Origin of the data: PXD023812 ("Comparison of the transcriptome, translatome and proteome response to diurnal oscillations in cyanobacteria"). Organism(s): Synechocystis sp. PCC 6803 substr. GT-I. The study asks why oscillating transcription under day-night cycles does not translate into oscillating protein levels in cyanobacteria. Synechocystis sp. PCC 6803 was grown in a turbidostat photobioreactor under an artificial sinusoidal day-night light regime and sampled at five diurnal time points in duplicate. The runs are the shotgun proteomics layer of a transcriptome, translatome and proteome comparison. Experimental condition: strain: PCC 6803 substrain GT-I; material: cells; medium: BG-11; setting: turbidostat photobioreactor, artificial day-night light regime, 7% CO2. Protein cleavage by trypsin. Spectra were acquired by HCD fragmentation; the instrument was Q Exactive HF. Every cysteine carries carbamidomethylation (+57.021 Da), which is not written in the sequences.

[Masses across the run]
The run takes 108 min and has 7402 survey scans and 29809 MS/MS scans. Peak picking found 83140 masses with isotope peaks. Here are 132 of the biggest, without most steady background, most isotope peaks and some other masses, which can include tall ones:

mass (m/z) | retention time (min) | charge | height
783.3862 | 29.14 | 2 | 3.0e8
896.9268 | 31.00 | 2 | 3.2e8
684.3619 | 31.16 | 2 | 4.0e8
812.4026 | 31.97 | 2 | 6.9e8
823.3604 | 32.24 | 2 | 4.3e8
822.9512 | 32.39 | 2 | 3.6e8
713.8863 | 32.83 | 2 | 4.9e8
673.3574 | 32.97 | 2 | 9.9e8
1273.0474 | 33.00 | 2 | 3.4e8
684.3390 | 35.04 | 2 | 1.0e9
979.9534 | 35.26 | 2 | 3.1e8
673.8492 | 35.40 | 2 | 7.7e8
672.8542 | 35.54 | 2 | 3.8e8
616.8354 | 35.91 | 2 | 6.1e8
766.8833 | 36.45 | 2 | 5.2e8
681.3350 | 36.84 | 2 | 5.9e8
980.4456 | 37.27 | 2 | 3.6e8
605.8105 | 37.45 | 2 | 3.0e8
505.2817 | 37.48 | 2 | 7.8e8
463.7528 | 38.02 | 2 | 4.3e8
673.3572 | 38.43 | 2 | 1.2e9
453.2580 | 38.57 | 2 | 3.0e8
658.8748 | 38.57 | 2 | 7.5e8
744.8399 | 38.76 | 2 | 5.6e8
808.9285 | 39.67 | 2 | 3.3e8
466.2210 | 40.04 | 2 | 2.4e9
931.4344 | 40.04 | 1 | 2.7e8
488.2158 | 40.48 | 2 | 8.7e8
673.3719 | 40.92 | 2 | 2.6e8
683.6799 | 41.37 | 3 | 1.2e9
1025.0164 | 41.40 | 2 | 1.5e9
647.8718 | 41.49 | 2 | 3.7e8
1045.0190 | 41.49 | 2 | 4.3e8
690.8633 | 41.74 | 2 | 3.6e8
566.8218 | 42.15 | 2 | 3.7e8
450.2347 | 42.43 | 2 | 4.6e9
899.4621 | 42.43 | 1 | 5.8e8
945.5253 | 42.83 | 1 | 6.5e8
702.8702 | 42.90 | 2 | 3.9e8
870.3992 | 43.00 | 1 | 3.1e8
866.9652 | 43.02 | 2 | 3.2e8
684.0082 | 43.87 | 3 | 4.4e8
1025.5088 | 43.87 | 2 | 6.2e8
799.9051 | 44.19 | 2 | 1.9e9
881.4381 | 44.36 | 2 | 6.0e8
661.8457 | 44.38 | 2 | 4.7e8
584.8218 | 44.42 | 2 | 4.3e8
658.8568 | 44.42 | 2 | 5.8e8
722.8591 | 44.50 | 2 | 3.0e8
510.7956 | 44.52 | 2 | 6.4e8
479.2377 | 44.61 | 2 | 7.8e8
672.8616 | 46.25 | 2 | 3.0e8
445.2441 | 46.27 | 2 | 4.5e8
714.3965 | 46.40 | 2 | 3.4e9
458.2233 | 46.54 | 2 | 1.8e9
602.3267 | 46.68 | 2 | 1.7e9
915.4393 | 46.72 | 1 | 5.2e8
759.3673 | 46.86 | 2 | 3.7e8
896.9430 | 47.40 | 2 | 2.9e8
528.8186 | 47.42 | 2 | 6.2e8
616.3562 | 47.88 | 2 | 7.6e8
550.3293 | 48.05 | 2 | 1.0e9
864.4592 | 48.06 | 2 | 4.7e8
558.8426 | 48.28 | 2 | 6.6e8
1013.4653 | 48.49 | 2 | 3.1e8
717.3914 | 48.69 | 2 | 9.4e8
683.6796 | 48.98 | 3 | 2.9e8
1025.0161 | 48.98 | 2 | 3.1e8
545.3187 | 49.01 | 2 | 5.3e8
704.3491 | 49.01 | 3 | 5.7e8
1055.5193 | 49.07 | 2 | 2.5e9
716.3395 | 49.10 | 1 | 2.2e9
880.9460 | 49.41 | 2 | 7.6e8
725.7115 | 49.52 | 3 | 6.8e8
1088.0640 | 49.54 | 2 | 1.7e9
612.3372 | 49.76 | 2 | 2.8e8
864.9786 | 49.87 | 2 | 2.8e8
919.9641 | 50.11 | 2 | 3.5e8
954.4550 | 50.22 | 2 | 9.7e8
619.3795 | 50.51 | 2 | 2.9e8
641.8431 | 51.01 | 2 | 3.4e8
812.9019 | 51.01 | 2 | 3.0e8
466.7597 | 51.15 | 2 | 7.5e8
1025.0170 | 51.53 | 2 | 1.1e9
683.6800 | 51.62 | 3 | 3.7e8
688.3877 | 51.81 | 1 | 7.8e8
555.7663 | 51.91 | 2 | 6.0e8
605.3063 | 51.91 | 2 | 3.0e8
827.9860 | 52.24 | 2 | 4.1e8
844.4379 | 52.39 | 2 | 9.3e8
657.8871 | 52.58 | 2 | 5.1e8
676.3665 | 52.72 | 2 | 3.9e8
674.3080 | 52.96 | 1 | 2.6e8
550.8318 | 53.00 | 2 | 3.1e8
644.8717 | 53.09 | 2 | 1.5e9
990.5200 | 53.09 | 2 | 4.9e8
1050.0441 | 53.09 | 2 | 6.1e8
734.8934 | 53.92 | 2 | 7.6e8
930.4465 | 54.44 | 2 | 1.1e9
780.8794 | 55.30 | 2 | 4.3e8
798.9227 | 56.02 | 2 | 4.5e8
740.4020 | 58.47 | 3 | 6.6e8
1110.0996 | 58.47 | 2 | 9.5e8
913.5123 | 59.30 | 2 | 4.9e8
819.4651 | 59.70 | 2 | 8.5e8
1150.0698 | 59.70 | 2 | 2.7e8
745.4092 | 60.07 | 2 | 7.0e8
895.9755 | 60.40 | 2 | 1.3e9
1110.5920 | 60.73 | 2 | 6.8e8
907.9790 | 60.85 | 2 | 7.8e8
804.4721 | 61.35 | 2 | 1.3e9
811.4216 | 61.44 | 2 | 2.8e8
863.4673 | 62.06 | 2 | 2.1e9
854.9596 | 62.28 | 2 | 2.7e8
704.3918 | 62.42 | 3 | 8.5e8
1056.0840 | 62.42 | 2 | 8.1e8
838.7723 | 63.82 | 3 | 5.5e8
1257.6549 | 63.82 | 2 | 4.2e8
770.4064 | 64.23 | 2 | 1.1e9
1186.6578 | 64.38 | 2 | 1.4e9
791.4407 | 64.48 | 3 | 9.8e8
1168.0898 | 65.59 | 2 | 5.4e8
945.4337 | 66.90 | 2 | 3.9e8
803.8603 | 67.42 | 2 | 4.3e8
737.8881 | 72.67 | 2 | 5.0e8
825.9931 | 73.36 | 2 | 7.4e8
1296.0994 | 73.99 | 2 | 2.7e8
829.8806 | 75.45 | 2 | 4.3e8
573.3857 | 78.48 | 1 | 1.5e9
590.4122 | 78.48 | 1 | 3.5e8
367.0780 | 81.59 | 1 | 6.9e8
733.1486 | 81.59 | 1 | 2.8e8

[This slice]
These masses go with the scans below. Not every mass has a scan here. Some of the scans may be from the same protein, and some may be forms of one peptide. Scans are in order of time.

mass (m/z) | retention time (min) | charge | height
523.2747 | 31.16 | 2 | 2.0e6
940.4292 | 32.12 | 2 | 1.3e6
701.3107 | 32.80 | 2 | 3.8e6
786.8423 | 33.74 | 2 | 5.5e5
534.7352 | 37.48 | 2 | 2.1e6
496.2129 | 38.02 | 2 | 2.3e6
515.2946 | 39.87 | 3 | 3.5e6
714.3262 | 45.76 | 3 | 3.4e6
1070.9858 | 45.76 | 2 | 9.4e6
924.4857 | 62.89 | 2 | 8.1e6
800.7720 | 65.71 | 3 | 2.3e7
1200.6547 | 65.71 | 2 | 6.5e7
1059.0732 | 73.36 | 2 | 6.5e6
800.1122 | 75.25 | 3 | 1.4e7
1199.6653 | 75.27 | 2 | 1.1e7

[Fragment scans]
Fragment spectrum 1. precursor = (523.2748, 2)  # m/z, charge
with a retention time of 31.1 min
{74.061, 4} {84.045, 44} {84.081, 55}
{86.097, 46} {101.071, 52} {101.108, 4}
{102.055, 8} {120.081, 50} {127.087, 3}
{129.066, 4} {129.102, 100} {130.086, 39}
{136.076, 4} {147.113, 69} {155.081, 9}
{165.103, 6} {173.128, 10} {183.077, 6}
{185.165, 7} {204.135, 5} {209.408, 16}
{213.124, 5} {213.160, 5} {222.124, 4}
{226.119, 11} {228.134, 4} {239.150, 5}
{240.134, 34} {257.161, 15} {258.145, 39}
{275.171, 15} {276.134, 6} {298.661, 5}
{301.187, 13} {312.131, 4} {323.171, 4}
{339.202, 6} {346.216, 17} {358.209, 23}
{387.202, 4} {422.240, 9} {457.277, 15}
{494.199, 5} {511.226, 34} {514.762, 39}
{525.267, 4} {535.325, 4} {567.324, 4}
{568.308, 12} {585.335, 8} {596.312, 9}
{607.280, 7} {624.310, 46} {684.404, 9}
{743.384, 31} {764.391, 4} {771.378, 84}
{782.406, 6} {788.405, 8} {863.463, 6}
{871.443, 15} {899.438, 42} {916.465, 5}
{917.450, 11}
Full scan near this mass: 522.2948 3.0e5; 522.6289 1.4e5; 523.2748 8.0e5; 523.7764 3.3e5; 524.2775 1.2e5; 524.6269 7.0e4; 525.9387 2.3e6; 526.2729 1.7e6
Matched peaks: 147.113: y1 +K, 275.171: y2 +Q, 422.240: y3 +F, 535.325: y4 +L, 346.216: y5++ +R, 183.077: b2 +(-17.03)-QA, 511.226: b5 +GDR, 624.310: b6 +L, 771.378: b7 +F, 899.438: b8 +Q, 129.102: y1-H2O, 130.086: y1-NH3, 257.161: y2-H2O, 258.145: y2-NH3, 494.199: b5-NH3, 607.280: b6-NH3, 84.045: a1, 155.081: a2, 596.312: a6, 743.384: a7, 871.443: a8, 514.762: p-NH3++, 129.066: int. AG, 276.134: int. FQ, 84.081: imm(K-NH3), 86.097: imm(L/I), 101.071: imm(Q), 101.108: imm(K), 120.081: imm(F)
Putative peptide: (-17.03)-QAGDRLFQK [very strong, 99%]
Source protein: Allophycocyanin alpha chain (apcA, Q01951)
Another precursor seems to contribute: EKPQIGEVVQVGPGK, charge 3, m/z 522.29; its peaks: 204.135: y2, 301.187: y3, 358.209: y4, 457.277: y5, 585.335: y6, 684.404: y7, 782.406: b7

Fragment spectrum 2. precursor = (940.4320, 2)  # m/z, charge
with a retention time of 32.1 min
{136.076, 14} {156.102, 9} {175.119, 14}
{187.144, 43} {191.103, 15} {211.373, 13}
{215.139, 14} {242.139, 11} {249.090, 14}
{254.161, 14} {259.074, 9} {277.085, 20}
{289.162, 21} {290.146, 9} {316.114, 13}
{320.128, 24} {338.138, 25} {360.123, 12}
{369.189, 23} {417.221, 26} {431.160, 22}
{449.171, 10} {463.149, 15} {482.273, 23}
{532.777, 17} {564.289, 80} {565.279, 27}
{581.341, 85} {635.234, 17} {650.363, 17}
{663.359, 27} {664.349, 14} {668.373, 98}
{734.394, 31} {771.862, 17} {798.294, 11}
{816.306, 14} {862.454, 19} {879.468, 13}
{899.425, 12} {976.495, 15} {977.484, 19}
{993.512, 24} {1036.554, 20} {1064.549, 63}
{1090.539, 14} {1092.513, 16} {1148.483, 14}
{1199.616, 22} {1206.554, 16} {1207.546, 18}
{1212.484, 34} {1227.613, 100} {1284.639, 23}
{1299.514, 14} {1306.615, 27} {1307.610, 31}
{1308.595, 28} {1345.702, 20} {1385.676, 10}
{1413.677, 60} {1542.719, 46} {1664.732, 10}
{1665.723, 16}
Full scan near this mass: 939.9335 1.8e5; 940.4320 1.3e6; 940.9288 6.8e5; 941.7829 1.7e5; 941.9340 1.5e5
Matched peaks: 191.103: y2 +TA, 338.138: y3 +M(+15.99), 816.306: y7, 1212.484: y12, 1299.514: y13 +S, 254.161: b2 +RP, 369.189: b3 +D, 482.273: b4 +I, 581.341: b5 +V, 668.373: b6 +S, 879.468: b9 +PGG, 993.512: b10 +N, 1064.549: b11 +A, 532.777: b11++, 1227.613: b12 +Y, 1284.639: b13 +G, 1413.677: b14 +E, 1542.719: b15 +E, 771.862: b15++, 320.128: y3-H2O, 449.171: y4-H2O, 635.234: y6-H2O, 798.294: y7-H2O, 1148.483: y12-CH4SO, 650.363: b6-H2O, 1036.554: a11, 1199.616: a12, 1385.676: a14, 249.090: int. M(+15.99)T, 259.074: int. EM(+15.99)-H2O, 277.085: int. EM(+15.99), 316.114: int. GEE, 463.149: int. GEEM(+15.99), 136.076: imm(Y)
Putative peptide: RPDIVSPGGNAYGEEM(+15.99)TA [very strong, 99%]
Source protein: Allophycocyanin alpha chain (apcA, Q01951)

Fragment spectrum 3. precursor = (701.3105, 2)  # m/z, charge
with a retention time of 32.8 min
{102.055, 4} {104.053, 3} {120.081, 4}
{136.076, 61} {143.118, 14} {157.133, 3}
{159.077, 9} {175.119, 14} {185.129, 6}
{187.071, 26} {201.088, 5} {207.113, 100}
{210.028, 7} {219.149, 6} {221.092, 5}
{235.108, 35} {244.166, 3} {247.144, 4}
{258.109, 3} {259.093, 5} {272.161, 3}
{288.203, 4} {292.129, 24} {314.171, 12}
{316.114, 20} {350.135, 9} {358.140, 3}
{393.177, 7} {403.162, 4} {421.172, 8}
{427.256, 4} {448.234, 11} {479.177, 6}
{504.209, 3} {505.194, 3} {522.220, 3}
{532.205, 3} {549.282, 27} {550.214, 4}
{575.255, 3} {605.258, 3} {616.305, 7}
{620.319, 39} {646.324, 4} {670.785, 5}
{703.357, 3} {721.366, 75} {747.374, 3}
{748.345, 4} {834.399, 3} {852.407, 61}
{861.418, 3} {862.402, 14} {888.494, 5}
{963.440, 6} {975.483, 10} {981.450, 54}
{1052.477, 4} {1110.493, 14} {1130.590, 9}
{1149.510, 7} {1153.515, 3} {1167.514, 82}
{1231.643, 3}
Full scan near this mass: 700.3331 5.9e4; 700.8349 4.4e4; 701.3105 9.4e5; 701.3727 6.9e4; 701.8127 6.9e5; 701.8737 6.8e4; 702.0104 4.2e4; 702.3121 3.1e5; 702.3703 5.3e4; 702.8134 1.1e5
Matched peaks: 175.119: y1 +R, 288.203: y2 +L, 448.234: y3 +C, 549.282: y4 +T, 620.319: y5 +A, 721.366: y6 +T, 852.407: y7 +M, 981.450: y8 +E, 1110.493: y9 +E, 1167.514: y10 +G, 235.108: b2 +AY, 292.129: b3 +G, 421.172: b4 +E, 550.214: b5 +E, 703.357: y6-H2O, 834.399: y7-H2O, 963.440: y8-H2O, 1149.510: y10-H2O, 575.255: y10-H2O++, 403.162: b4-H2O, 532.205: b5-H2O, 207.113: a2, 393.177: a4, 522.220: a5, 159.077: int. GE-CO, 187.071: int. GE, 221.092: int. YG, 259.093: int. EE, 316.114: int. GEE, 350.135: int. YGE, 479.177: int. YGEE, 102.055: imm(E), 104.053: imm(M), 136.076: imm(Y)
Putative peptide: AYGEEMTATCLR [very strong, 99%]
Source protein: Allophycocyanin alpha chain (apcA, Q01951)

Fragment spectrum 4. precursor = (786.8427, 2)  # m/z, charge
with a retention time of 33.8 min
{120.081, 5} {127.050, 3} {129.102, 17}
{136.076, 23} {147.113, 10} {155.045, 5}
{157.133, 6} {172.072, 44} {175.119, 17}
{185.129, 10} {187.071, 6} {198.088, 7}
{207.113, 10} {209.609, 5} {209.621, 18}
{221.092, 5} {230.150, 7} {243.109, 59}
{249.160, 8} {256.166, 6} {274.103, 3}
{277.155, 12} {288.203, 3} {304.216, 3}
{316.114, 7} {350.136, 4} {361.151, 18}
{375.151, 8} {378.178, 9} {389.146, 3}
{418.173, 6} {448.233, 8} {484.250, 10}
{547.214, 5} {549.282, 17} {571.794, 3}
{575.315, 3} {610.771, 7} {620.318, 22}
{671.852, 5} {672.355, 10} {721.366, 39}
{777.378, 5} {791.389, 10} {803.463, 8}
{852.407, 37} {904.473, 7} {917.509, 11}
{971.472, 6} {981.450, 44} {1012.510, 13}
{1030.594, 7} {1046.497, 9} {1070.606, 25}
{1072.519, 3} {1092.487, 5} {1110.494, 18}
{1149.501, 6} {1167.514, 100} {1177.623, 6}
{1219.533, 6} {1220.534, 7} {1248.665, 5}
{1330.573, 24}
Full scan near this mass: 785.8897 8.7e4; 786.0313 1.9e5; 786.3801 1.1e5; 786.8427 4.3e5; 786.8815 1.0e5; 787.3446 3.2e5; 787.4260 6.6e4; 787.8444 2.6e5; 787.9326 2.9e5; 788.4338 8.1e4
Relative to scan 3, this peptide measures about 171.06 Da heavier. Shared peaks include that scan's y3, y4, y5, y6, y7, y8, y9 and y10.
Matched peaks: 175.119: y1 +R, 288.203: y2 +L, 448.233: y3 +C, 549.282: y4 +T, 620.318: y5 +A, 721.366: y6 +T, 852.407: y7 +M, 981.450: y8 +E, 1110.494: y9 +E, 1167.514: y10 +G, 1330.573: y11 +Y, 172.072: b2 +GN, 243.109: b3 +A, 1092.487: y9-H2O, 1149.501: y10-H2O, 155.045: b2-NH3, 389.146: b4-NH3, 187.071: int. GE, 221.092: int. YG, 316.114: int. GEE, 350.136: int. YGE, 136.076: imm(Y)
Putative peptide: GNAYGEEMTATCLR [very strong, 99%]
Source protein: Allophycocyanin alpha chain (apcA, Q01951)

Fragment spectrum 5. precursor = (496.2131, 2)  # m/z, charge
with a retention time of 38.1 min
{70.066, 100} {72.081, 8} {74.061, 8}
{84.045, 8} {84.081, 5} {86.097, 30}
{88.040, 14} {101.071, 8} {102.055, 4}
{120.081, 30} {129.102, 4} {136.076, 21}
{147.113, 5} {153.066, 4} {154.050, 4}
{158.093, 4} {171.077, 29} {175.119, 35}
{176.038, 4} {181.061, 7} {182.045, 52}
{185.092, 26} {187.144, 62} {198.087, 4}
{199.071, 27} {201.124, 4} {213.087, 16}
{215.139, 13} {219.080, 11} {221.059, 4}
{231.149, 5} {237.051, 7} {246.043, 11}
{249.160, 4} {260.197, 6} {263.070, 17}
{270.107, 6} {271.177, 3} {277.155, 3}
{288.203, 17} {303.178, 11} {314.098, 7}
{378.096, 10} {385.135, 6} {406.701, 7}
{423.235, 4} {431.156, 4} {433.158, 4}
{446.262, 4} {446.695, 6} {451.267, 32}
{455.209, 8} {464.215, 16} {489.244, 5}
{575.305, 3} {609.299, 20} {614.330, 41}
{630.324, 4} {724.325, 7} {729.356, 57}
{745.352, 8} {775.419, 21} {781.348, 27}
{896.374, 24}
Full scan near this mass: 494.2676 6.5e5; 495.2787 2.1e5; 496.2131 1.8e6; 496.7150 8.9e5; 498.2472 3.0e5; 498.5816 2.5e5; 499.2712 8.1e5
Matched peaks: 175.119: y1 +R, 288.203: y2 +L, 451.267: y3 +Y, 614.330: y4 +Y, 729.356: y5 +D, 263.070: b2 +DM(+15.99), 378.096: b3 +D, 158.093: y1-NH3, 271.177: y2-NH3, 199.071: b2-CH4SO, 314.098: b3-CH4SO, 88.040: a1, 464.215: p-CH4SO++, 86.097: imm(L/I), 136.076: imm(Y)
Putative peptide: DM(+15.99)DYYLR [very strong, 99%]
Source protein: Allophycocyanin alpha chain (apcA, Q01951) (or a close relative)

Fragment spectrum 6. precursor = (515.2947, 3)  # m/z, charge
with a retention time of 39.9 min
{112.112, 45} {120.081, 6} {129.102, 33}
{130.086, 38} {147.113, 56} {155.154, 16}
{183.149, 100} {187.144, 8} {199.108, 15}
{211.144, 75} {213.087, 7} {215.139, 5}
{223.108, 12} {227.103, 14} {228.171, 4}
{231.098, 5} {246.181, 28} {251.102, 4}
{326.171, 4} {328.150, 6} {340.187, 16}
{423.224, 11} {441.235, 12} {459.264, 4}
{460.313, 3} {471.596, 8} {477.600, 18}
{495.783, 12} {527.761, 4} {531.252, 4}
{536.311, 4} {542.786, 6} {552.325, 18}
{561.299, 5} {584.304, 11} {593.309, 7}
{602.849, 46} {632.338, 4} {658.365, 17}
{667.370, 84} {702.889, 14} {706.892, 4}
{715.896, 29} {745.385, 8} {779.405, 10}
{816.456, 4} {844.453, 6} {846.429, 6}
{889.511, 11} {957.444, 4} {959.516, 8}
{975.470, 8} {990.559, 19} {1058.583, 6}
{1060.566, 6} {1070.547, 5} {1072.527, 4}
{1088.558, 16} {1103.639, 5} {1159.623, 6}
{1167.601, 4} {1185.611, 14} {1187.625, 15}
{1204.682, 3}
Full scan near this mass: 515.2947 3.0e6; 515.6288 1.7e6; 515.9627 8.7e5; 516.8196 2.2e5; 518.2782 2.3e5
Matched peaks: 147.113: y1 +K, 246.181: y2 +V, 460.313: y4 +TI, 889.511: y8, 990.559: y9 +T, 495.783: y9++, 1103.639: y10 +L, 552.325: y10++, 1204.682: y11 +T, 602.849: y11++, 667.370: y12++ +E, 702.889: y13++ +A, 211.144: b2 +(+26.02)-IA, 340.187: b3 +E, 441.235: b4 +T, 542.786: b10++, 1185.611: b11 +T, 593.309: b11++, 129.102: y1-H2O, 130.086: y1-NH3, 228.171: y2-H2O, 658.365: y12-H2O++, 423.224: b4-H2O, 536.311: b5-H2O, 1167.601: b11-H2O, 584.304: b11-H2O++, 112.112: a1, 183.149: a2, 187.144: int. TL-CO, 213.087: int. ET-H2O, 215.139: int. TL, 231.098: int. ET
Putative peptide: (+26.02)-IAETLTGSRETIVK [moderate, 70%]
Source protein: Allophycocyanin alpha chain (apcA, Q01951), if the peptide is right

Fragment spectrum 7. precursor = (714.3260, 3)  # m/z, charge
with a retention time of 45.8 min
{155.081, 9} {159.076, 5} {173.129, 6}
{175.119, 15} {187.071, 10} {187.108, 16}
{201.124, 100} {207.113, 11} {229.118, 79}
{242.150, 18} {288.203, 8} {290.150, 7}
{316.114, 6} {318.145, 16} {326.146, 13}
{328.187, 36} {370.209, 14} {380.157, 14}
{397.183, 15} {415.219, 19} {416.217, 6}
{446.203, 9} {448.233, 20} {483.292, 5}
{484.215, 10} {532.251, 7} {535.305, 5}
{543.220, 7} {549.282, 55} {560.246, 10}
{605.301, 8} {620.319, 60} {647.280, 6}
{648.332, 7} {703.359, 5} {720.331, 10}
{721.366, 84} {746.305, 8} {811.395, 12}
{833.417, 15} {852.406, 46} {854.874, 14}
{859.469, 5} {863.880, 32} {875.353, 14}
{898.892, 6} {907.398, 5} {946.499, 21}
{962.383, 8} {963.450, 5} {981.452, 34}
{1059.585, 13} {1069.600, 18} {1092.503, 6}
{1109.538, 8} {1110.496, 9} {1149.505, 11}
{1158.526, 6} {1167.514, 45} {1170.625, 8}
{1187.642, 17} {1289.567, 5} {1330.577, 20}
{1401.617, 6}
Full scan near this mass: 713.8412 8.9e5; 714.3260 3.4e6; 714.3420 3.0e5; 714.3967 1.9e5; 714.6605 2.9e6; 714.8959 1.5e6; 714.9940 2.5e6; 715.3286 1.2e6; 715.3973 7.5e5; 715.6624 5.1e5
Against scan 4, this peptide measures about 568.29 Da heavier. Recurring here: scan 4's y4, y5, y6, y7, y8, y9, y10 and y11. Moved by the same mass: that scan's b3 to 811.395 (b9 here).
Matched peaks: 175.119: y1 +R, 288.203: y2 +L, 448.233: y3 +C, 549.282: y4 +T, 620.319: y5 +A, 721.366: y6 +T, 852.406: y7 +M, 981.452: y8 +E, 1110.496: y9 +E, 1167.514: y10 +G, 1330.577: y11 +Y, 1401.617: y12 +A, 863.880: y16++, 907.398: y17++ +S, 229.118: b2 +DI, 328.187: b3 +V, 415.219: b4 +S, 811.395: b9, 1289.567: b13, 532.251: y4-NH3, 703.359: y6-H2O, 1149.505: y10-H2O, 854.874: y16-H2O++, 201.124: a2, 155.081: int. PG, 159.076: int. GE-CO, 187.071: int. GE, 187.108: int. VS, 316.114: int. GEE, 326.146: int. PGGN, 397.183: int. PGGNA, 560.246: int. PGGNAY
Putative peptide: DIVSPGGNAYGEEMTATCLR [very strong, 99%]
Source protein: Allophycocyanin alpha chain (apcA, Q01951)

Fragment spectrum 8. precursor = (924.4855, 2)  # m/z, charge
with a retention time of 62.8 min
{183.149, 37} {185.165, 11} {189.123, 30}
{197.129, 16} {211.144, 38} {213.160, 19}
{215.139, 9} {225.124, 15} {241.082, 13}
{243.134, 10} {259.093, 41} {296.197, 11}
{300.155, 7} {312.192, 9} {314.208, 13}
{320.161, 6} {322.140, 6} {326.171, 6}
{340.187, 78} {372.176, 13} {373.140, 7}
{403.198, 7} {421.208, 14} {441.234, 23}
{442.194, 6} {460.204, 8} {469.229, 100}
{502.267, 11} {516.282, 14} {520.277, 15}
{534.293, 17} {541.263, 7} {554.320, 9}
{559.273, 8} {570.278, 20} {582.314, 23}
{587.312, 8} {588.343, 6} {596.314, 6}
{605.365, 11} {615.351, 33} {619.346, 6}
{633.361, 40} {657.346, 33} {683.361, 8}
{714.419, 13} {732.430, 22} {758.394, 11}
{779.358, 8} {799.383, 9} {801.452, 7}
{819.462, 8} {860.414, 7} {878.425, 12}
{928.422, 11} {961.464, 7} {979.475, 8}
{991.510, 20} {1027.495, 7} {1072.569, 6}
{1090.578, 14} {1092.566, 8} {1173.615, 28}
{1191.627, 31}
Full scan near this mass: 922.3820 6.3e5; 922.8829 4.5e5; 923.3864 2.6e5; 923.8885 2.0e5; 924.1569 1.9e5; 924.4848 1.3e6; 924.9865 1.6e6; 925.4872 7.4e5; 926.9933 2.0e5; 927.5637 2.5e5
Matched peaks: 189.123: y2 +IG, 657.346: y6, 758.394: y7 +T, 213.160: b2 +LV, 314.208: b3 +T, 534.293: b5 +YG, 633.361: b6 +V, 732.430: b7 +V, 819.462: b8 +S, 991.510: b10 +GD, 1090.578: b11 +V, 1191.627: b12 +T, 300.155: y3-H2O, 296.197: b3-H2O, 516.282: b5-H2O, 615.351: b6-H2O, 714.419: b7-H2O, 801.452: b8-H2O, 1072.569: b11-H2O, 1173.615: b12-H2O, 185.165: a2, 605.365: a6, 312.192: int. TPI, 320.161: int. YGV, 322.140: int. TYG, 340.187: int. PIE, 372.176: int. IEE, 421.208: int. VTYG, 441.234: int. TPIE, 469.229: int. PIEE, 582.314: int. PIEEI
Putative peptide: LVTYGVVSGDVTPIEEIG [very strong, 99%]
Source protein: Allophycocyanin alpha chain (apcA, Q01951)

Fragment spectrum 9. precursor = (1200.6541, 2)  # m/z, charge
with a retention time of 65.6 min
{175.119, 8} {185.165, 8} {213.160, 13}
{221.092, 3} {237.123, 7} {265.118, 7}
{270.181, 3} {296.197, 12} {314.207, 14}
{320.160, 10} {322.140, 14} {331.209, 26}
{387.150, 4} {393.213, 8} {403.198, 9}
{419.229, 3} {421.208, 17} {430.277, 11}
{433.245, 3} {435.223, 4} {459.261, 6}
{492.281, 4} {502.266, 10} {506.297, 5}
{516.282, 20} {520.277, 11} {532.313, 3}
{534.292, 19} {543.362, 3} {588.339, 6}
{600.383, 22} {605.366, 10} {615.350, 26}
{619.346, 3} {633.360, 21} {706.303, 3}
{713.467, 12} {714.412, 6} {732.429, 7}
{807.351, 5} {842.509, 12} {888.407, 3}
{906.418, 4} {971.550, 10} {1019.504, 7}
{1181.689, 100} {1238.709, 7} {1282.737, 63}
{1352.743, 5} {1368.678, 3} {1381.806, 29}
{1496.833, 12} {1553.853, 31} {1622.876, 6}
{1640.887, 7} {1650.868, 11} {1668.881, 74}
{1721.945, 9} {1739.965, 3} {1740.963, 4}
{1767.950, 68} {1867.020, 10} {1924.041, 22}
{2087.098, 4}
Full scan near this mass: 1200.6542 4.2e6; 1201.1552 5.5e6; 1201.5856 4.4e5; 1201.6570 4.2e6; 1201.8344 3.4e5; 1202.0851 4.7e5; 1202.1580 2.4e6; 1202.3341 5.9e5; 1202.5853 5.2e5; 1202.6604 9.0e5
Against scan 8, this peptide measures about 552.34 Da heavier. Recurring here: scan 8's b2, b3, b5, b6 and b7.
Matched peaks: 175.119: y1 +R, 331.209: y3 +GV, 430.277: y4 +V, 543.362: y5 +L, 600.383: y6 +G, 713.467: y7 +I, 842.509: y8 +E, 971.550: y9 +E, 1181.689: y11 +PI, 1282.737: y12 +T, 1381.806: y13 +V, 1496.833: y14 +D, 1553.853: y15 +G, 1668.881: y16 +S(+27.99), 1767.950: y17 +V, 1867.020: y18 +V, 1924.041: y19 +G, 2087.098: y20 +Y, 213.160: b2 +LV, 314.207: b3 +T, 534.292: b5 +YG, 633.360: b6 +V, 732.429: b7 +V, 1019.504: b10 +S(+27.99)GD, 1650.868: y16-H2O, 296.197: b3-H2O, 459.261: b4-H2O, 516.282: b5-H2O, 615.350: b6-H2O, 714.412: b7-H2O, 185.165: a2, 506.297: a5, 605.366: a6, 221.092: int. YG, 237.123: int. TY-CO, 265.118: int. TY, 270.181: int. GLV, 320.160: int. YGV, 322.140: int. TYG, 387.150: int. VS(+27.99)GD, 419.229: int. YGVV, 421.208: int. VTYG
Putative peptide: LVTYGVVS(+27.99)GDVTPIEEIGLVGVR [strong, 90%]
Source protein: Allophycocyanin alpha chain (apcA, Q01951)

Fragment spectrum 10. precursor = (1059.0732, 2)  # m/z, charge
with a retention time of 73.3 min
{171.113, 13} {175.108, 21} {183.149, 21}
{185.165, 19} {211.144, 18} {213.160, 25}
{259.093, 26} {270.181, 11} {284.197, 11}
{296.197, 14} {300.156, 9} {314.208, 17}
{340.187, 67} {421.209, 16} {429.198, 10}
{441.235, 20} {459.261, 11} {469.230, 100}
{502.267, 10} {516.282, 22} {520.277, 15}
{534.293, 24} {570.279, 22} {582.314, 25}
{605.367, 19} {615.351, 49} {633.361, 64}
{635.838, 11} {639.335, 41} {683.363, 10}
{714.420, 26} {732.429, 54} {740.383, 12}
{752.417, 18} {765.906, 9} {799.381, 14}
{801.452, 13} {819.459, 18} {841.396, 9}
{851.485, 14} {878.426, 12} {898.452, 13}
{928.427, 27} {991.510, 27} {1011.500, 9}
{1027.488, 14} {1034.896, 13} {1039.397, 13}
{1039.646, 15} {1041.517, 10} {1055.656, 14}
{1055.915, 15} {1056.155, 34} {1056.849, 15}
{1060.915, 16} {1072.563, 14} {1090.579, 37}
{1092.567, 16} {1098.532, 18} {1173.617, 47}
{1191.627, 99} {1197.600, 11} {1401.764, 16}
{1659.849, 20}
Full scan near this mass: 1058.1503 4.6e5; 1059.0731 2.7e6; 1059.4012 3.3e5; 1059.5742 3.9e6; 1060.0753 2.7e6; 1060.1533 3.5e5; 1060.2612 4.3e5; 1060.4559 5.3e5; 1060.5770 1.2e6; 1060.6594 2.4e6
Relative to scan 8, the neutral mass is about 269.18 Da heavier. Shared peaks include scan 8's b3, b5, b6, b7, b8, b10, b11 and b12.
Matched peaks: 175.108: y2 +VG, 213.160: b2 +LV, 314.208: b3 +T, 534.293: b5 +YG, 633.361: b6 +V, 732.429: b7 +V, 819.459: b8 +S, 991.510: b10 +GD, 1090.579: b11 +V, 1191.627: b12 +T, 1401.764: b14 +PI, 1659.849: b16 +EE, 270.181: y3-H2O, 296.197: b3-H2O, 459.261: b4-H2O, 516.282: b5-H2O, 615.351: b6-H2O, 714.420: b7-H2O, 801.452: b8-H2O, 1072.563: b11-H2O, 1173.617: b12-H2O, 185.165: a2, 605.367: a6, 171.113: int. IG, 183.149: int. PI-CO, 211.144: int. PI, 259.093: int. EE, 284.197: int. IGL, 300.156: int. EIG, 340.187: int. PIE, 421.209: int. VTYG, 429.198: int. EEIG, 441.235: int. TPIE, 469.230: int. PIEE, 582.314: int. PIEEI, 639.335: int. PIEEIG
Putative peptide: LVTYGVVSGDVTPIEEIGLVG [very strong, 99%]
Source protein: Allophycocyanin alpha chain (apcA, Q01951)

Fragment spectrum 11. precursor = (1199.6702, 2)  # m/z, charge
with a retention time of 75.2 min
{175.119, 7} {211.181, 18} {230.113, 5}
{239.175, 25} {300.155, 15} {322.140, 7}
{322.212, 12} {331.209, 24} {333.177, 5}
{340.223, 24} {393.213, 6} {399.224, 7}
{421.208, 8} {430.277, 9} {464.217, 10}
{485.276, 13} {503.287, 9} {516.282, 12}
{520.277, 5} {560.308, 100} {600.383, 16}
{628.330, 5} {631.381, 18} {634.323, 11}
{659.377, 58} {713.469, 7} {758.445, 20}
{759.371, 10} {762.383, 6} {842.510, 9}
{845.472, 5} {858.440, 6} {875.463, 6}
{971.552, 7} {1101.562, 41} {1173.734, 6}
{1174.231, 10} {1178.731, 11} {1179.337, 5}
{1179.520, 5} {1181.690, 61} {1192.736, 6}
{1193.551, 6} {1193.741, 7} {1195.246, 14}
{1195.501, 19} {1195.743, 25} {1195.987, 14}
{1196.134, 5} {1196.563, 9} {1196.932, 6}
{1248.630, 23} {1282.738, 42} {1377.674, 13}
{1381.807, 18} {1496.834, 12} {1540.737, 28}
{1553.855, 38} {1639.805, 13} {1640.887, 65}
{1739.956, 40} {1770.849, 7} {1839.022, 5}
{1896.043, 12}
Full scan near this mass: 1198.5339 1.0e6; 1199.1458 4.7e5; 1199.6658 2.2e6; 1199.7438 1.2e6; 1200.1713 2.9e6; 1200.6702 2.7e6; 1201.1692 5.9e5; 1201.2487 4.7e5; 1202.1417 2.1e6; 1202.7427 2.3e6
Compared with scan 9, the neutral mass is about 1.97 Da lighter. The peaks in common include that scan's y7, y8, y9, y11, y12, y13, y14 and y15.
Matched peaks: 175.119: y1 +R, 331.209: y3 +GV, 430.277: y4 +V, 600.383: y6 +GL, 713.469: y7 +I, 842.510: y8 +E, 971.552: y9 +E, 1181.690: y11 +PI, 1282.738: y12 +T, 1381.807: y13 +V, 1496.834: y14 +D, 1553.855: y15 +G, 1640.887: y16 +S, 1739.956: y17 +V, 1839.022: y18 +V, 1896.043: y19 +G, 239.175: b2 +(+26.02)-LV, 340.223: b3 +T, 503.287: b4 +Y, 560.308: b5 +G, 659.377: b6 +V, 758.445: b7 +V, 845.472: b8 +S, 322.212: b3-H2O, 485.276: b4-H2O, 211.181: a2, 631.381: a6, 300.155: int. EIG, 322.140: int. TYG, 421.208: int. VTYG
Putative peptide: (+26.02)-LVTYGVVSGDVTPIEEIGLVGVR [strong, 90%]
Source protein: Allophycocyanin alpha chain (apcA, Q01951)

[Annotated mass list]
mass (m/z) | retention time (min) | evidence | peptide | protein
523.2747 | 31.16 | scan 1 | (-17.03)-QAGDRLFQK | apcA
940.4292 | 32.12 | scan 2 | RPDIVSPGGNAYGEEM(+15.99)TA | apcA
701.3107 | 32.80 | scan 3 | AYGEEMTATCLR | apcA
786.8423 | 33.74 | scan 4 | GNAYGEEMTATCLR | apcA
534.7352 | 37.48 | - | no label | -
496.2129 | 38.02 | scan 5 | DM(+15.99)DYYLR | apcA (or a close relative)
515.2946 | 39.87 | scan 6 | (+26.02)-IAETLTGSRETIVK (uncertain) | apcA, if the peptide is right
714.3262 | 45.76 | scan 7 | DIVSPGGNAYGEEMTATCLR | apcA
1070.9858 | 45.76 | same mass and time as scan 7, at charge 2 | DIVSPGGNAYGEEMTATCLR | apcA
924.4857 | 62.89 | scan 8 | LVTYGVVSGDVTPIEEIG | apcA
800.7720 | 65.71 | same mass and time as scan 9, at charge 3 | LVTYGVVS(+27.99)GDVTPIEEIGLVGVR | apcA
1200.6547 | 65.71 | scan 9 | LVTYGVVS(+27.99)GDVTPIEEIGLVGVR | apcA
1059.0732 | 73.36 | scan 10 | LVTYGVVSGDVTPIEEIGLVG | apcA
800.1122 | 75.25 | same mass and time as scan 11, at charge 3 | (+26.02)-LVTYGVVSGDVTPIEEIGLVGVR | apcA
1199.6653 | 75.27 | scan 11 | (+26.02)-LVTYGVVSGDVTPIEEIGLVGVR | apcA

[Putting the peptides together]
- Scans 1, 2, 3, 4, 5, 7, 8, 9, 10 and 11: 9 peptides of Allophycocyanin alpha chain (apcA, Q01951). These scans cover residues 53-113 of its 161 residues. 1 of the peptides could also come from a close relative. Scan 6 may belong here too.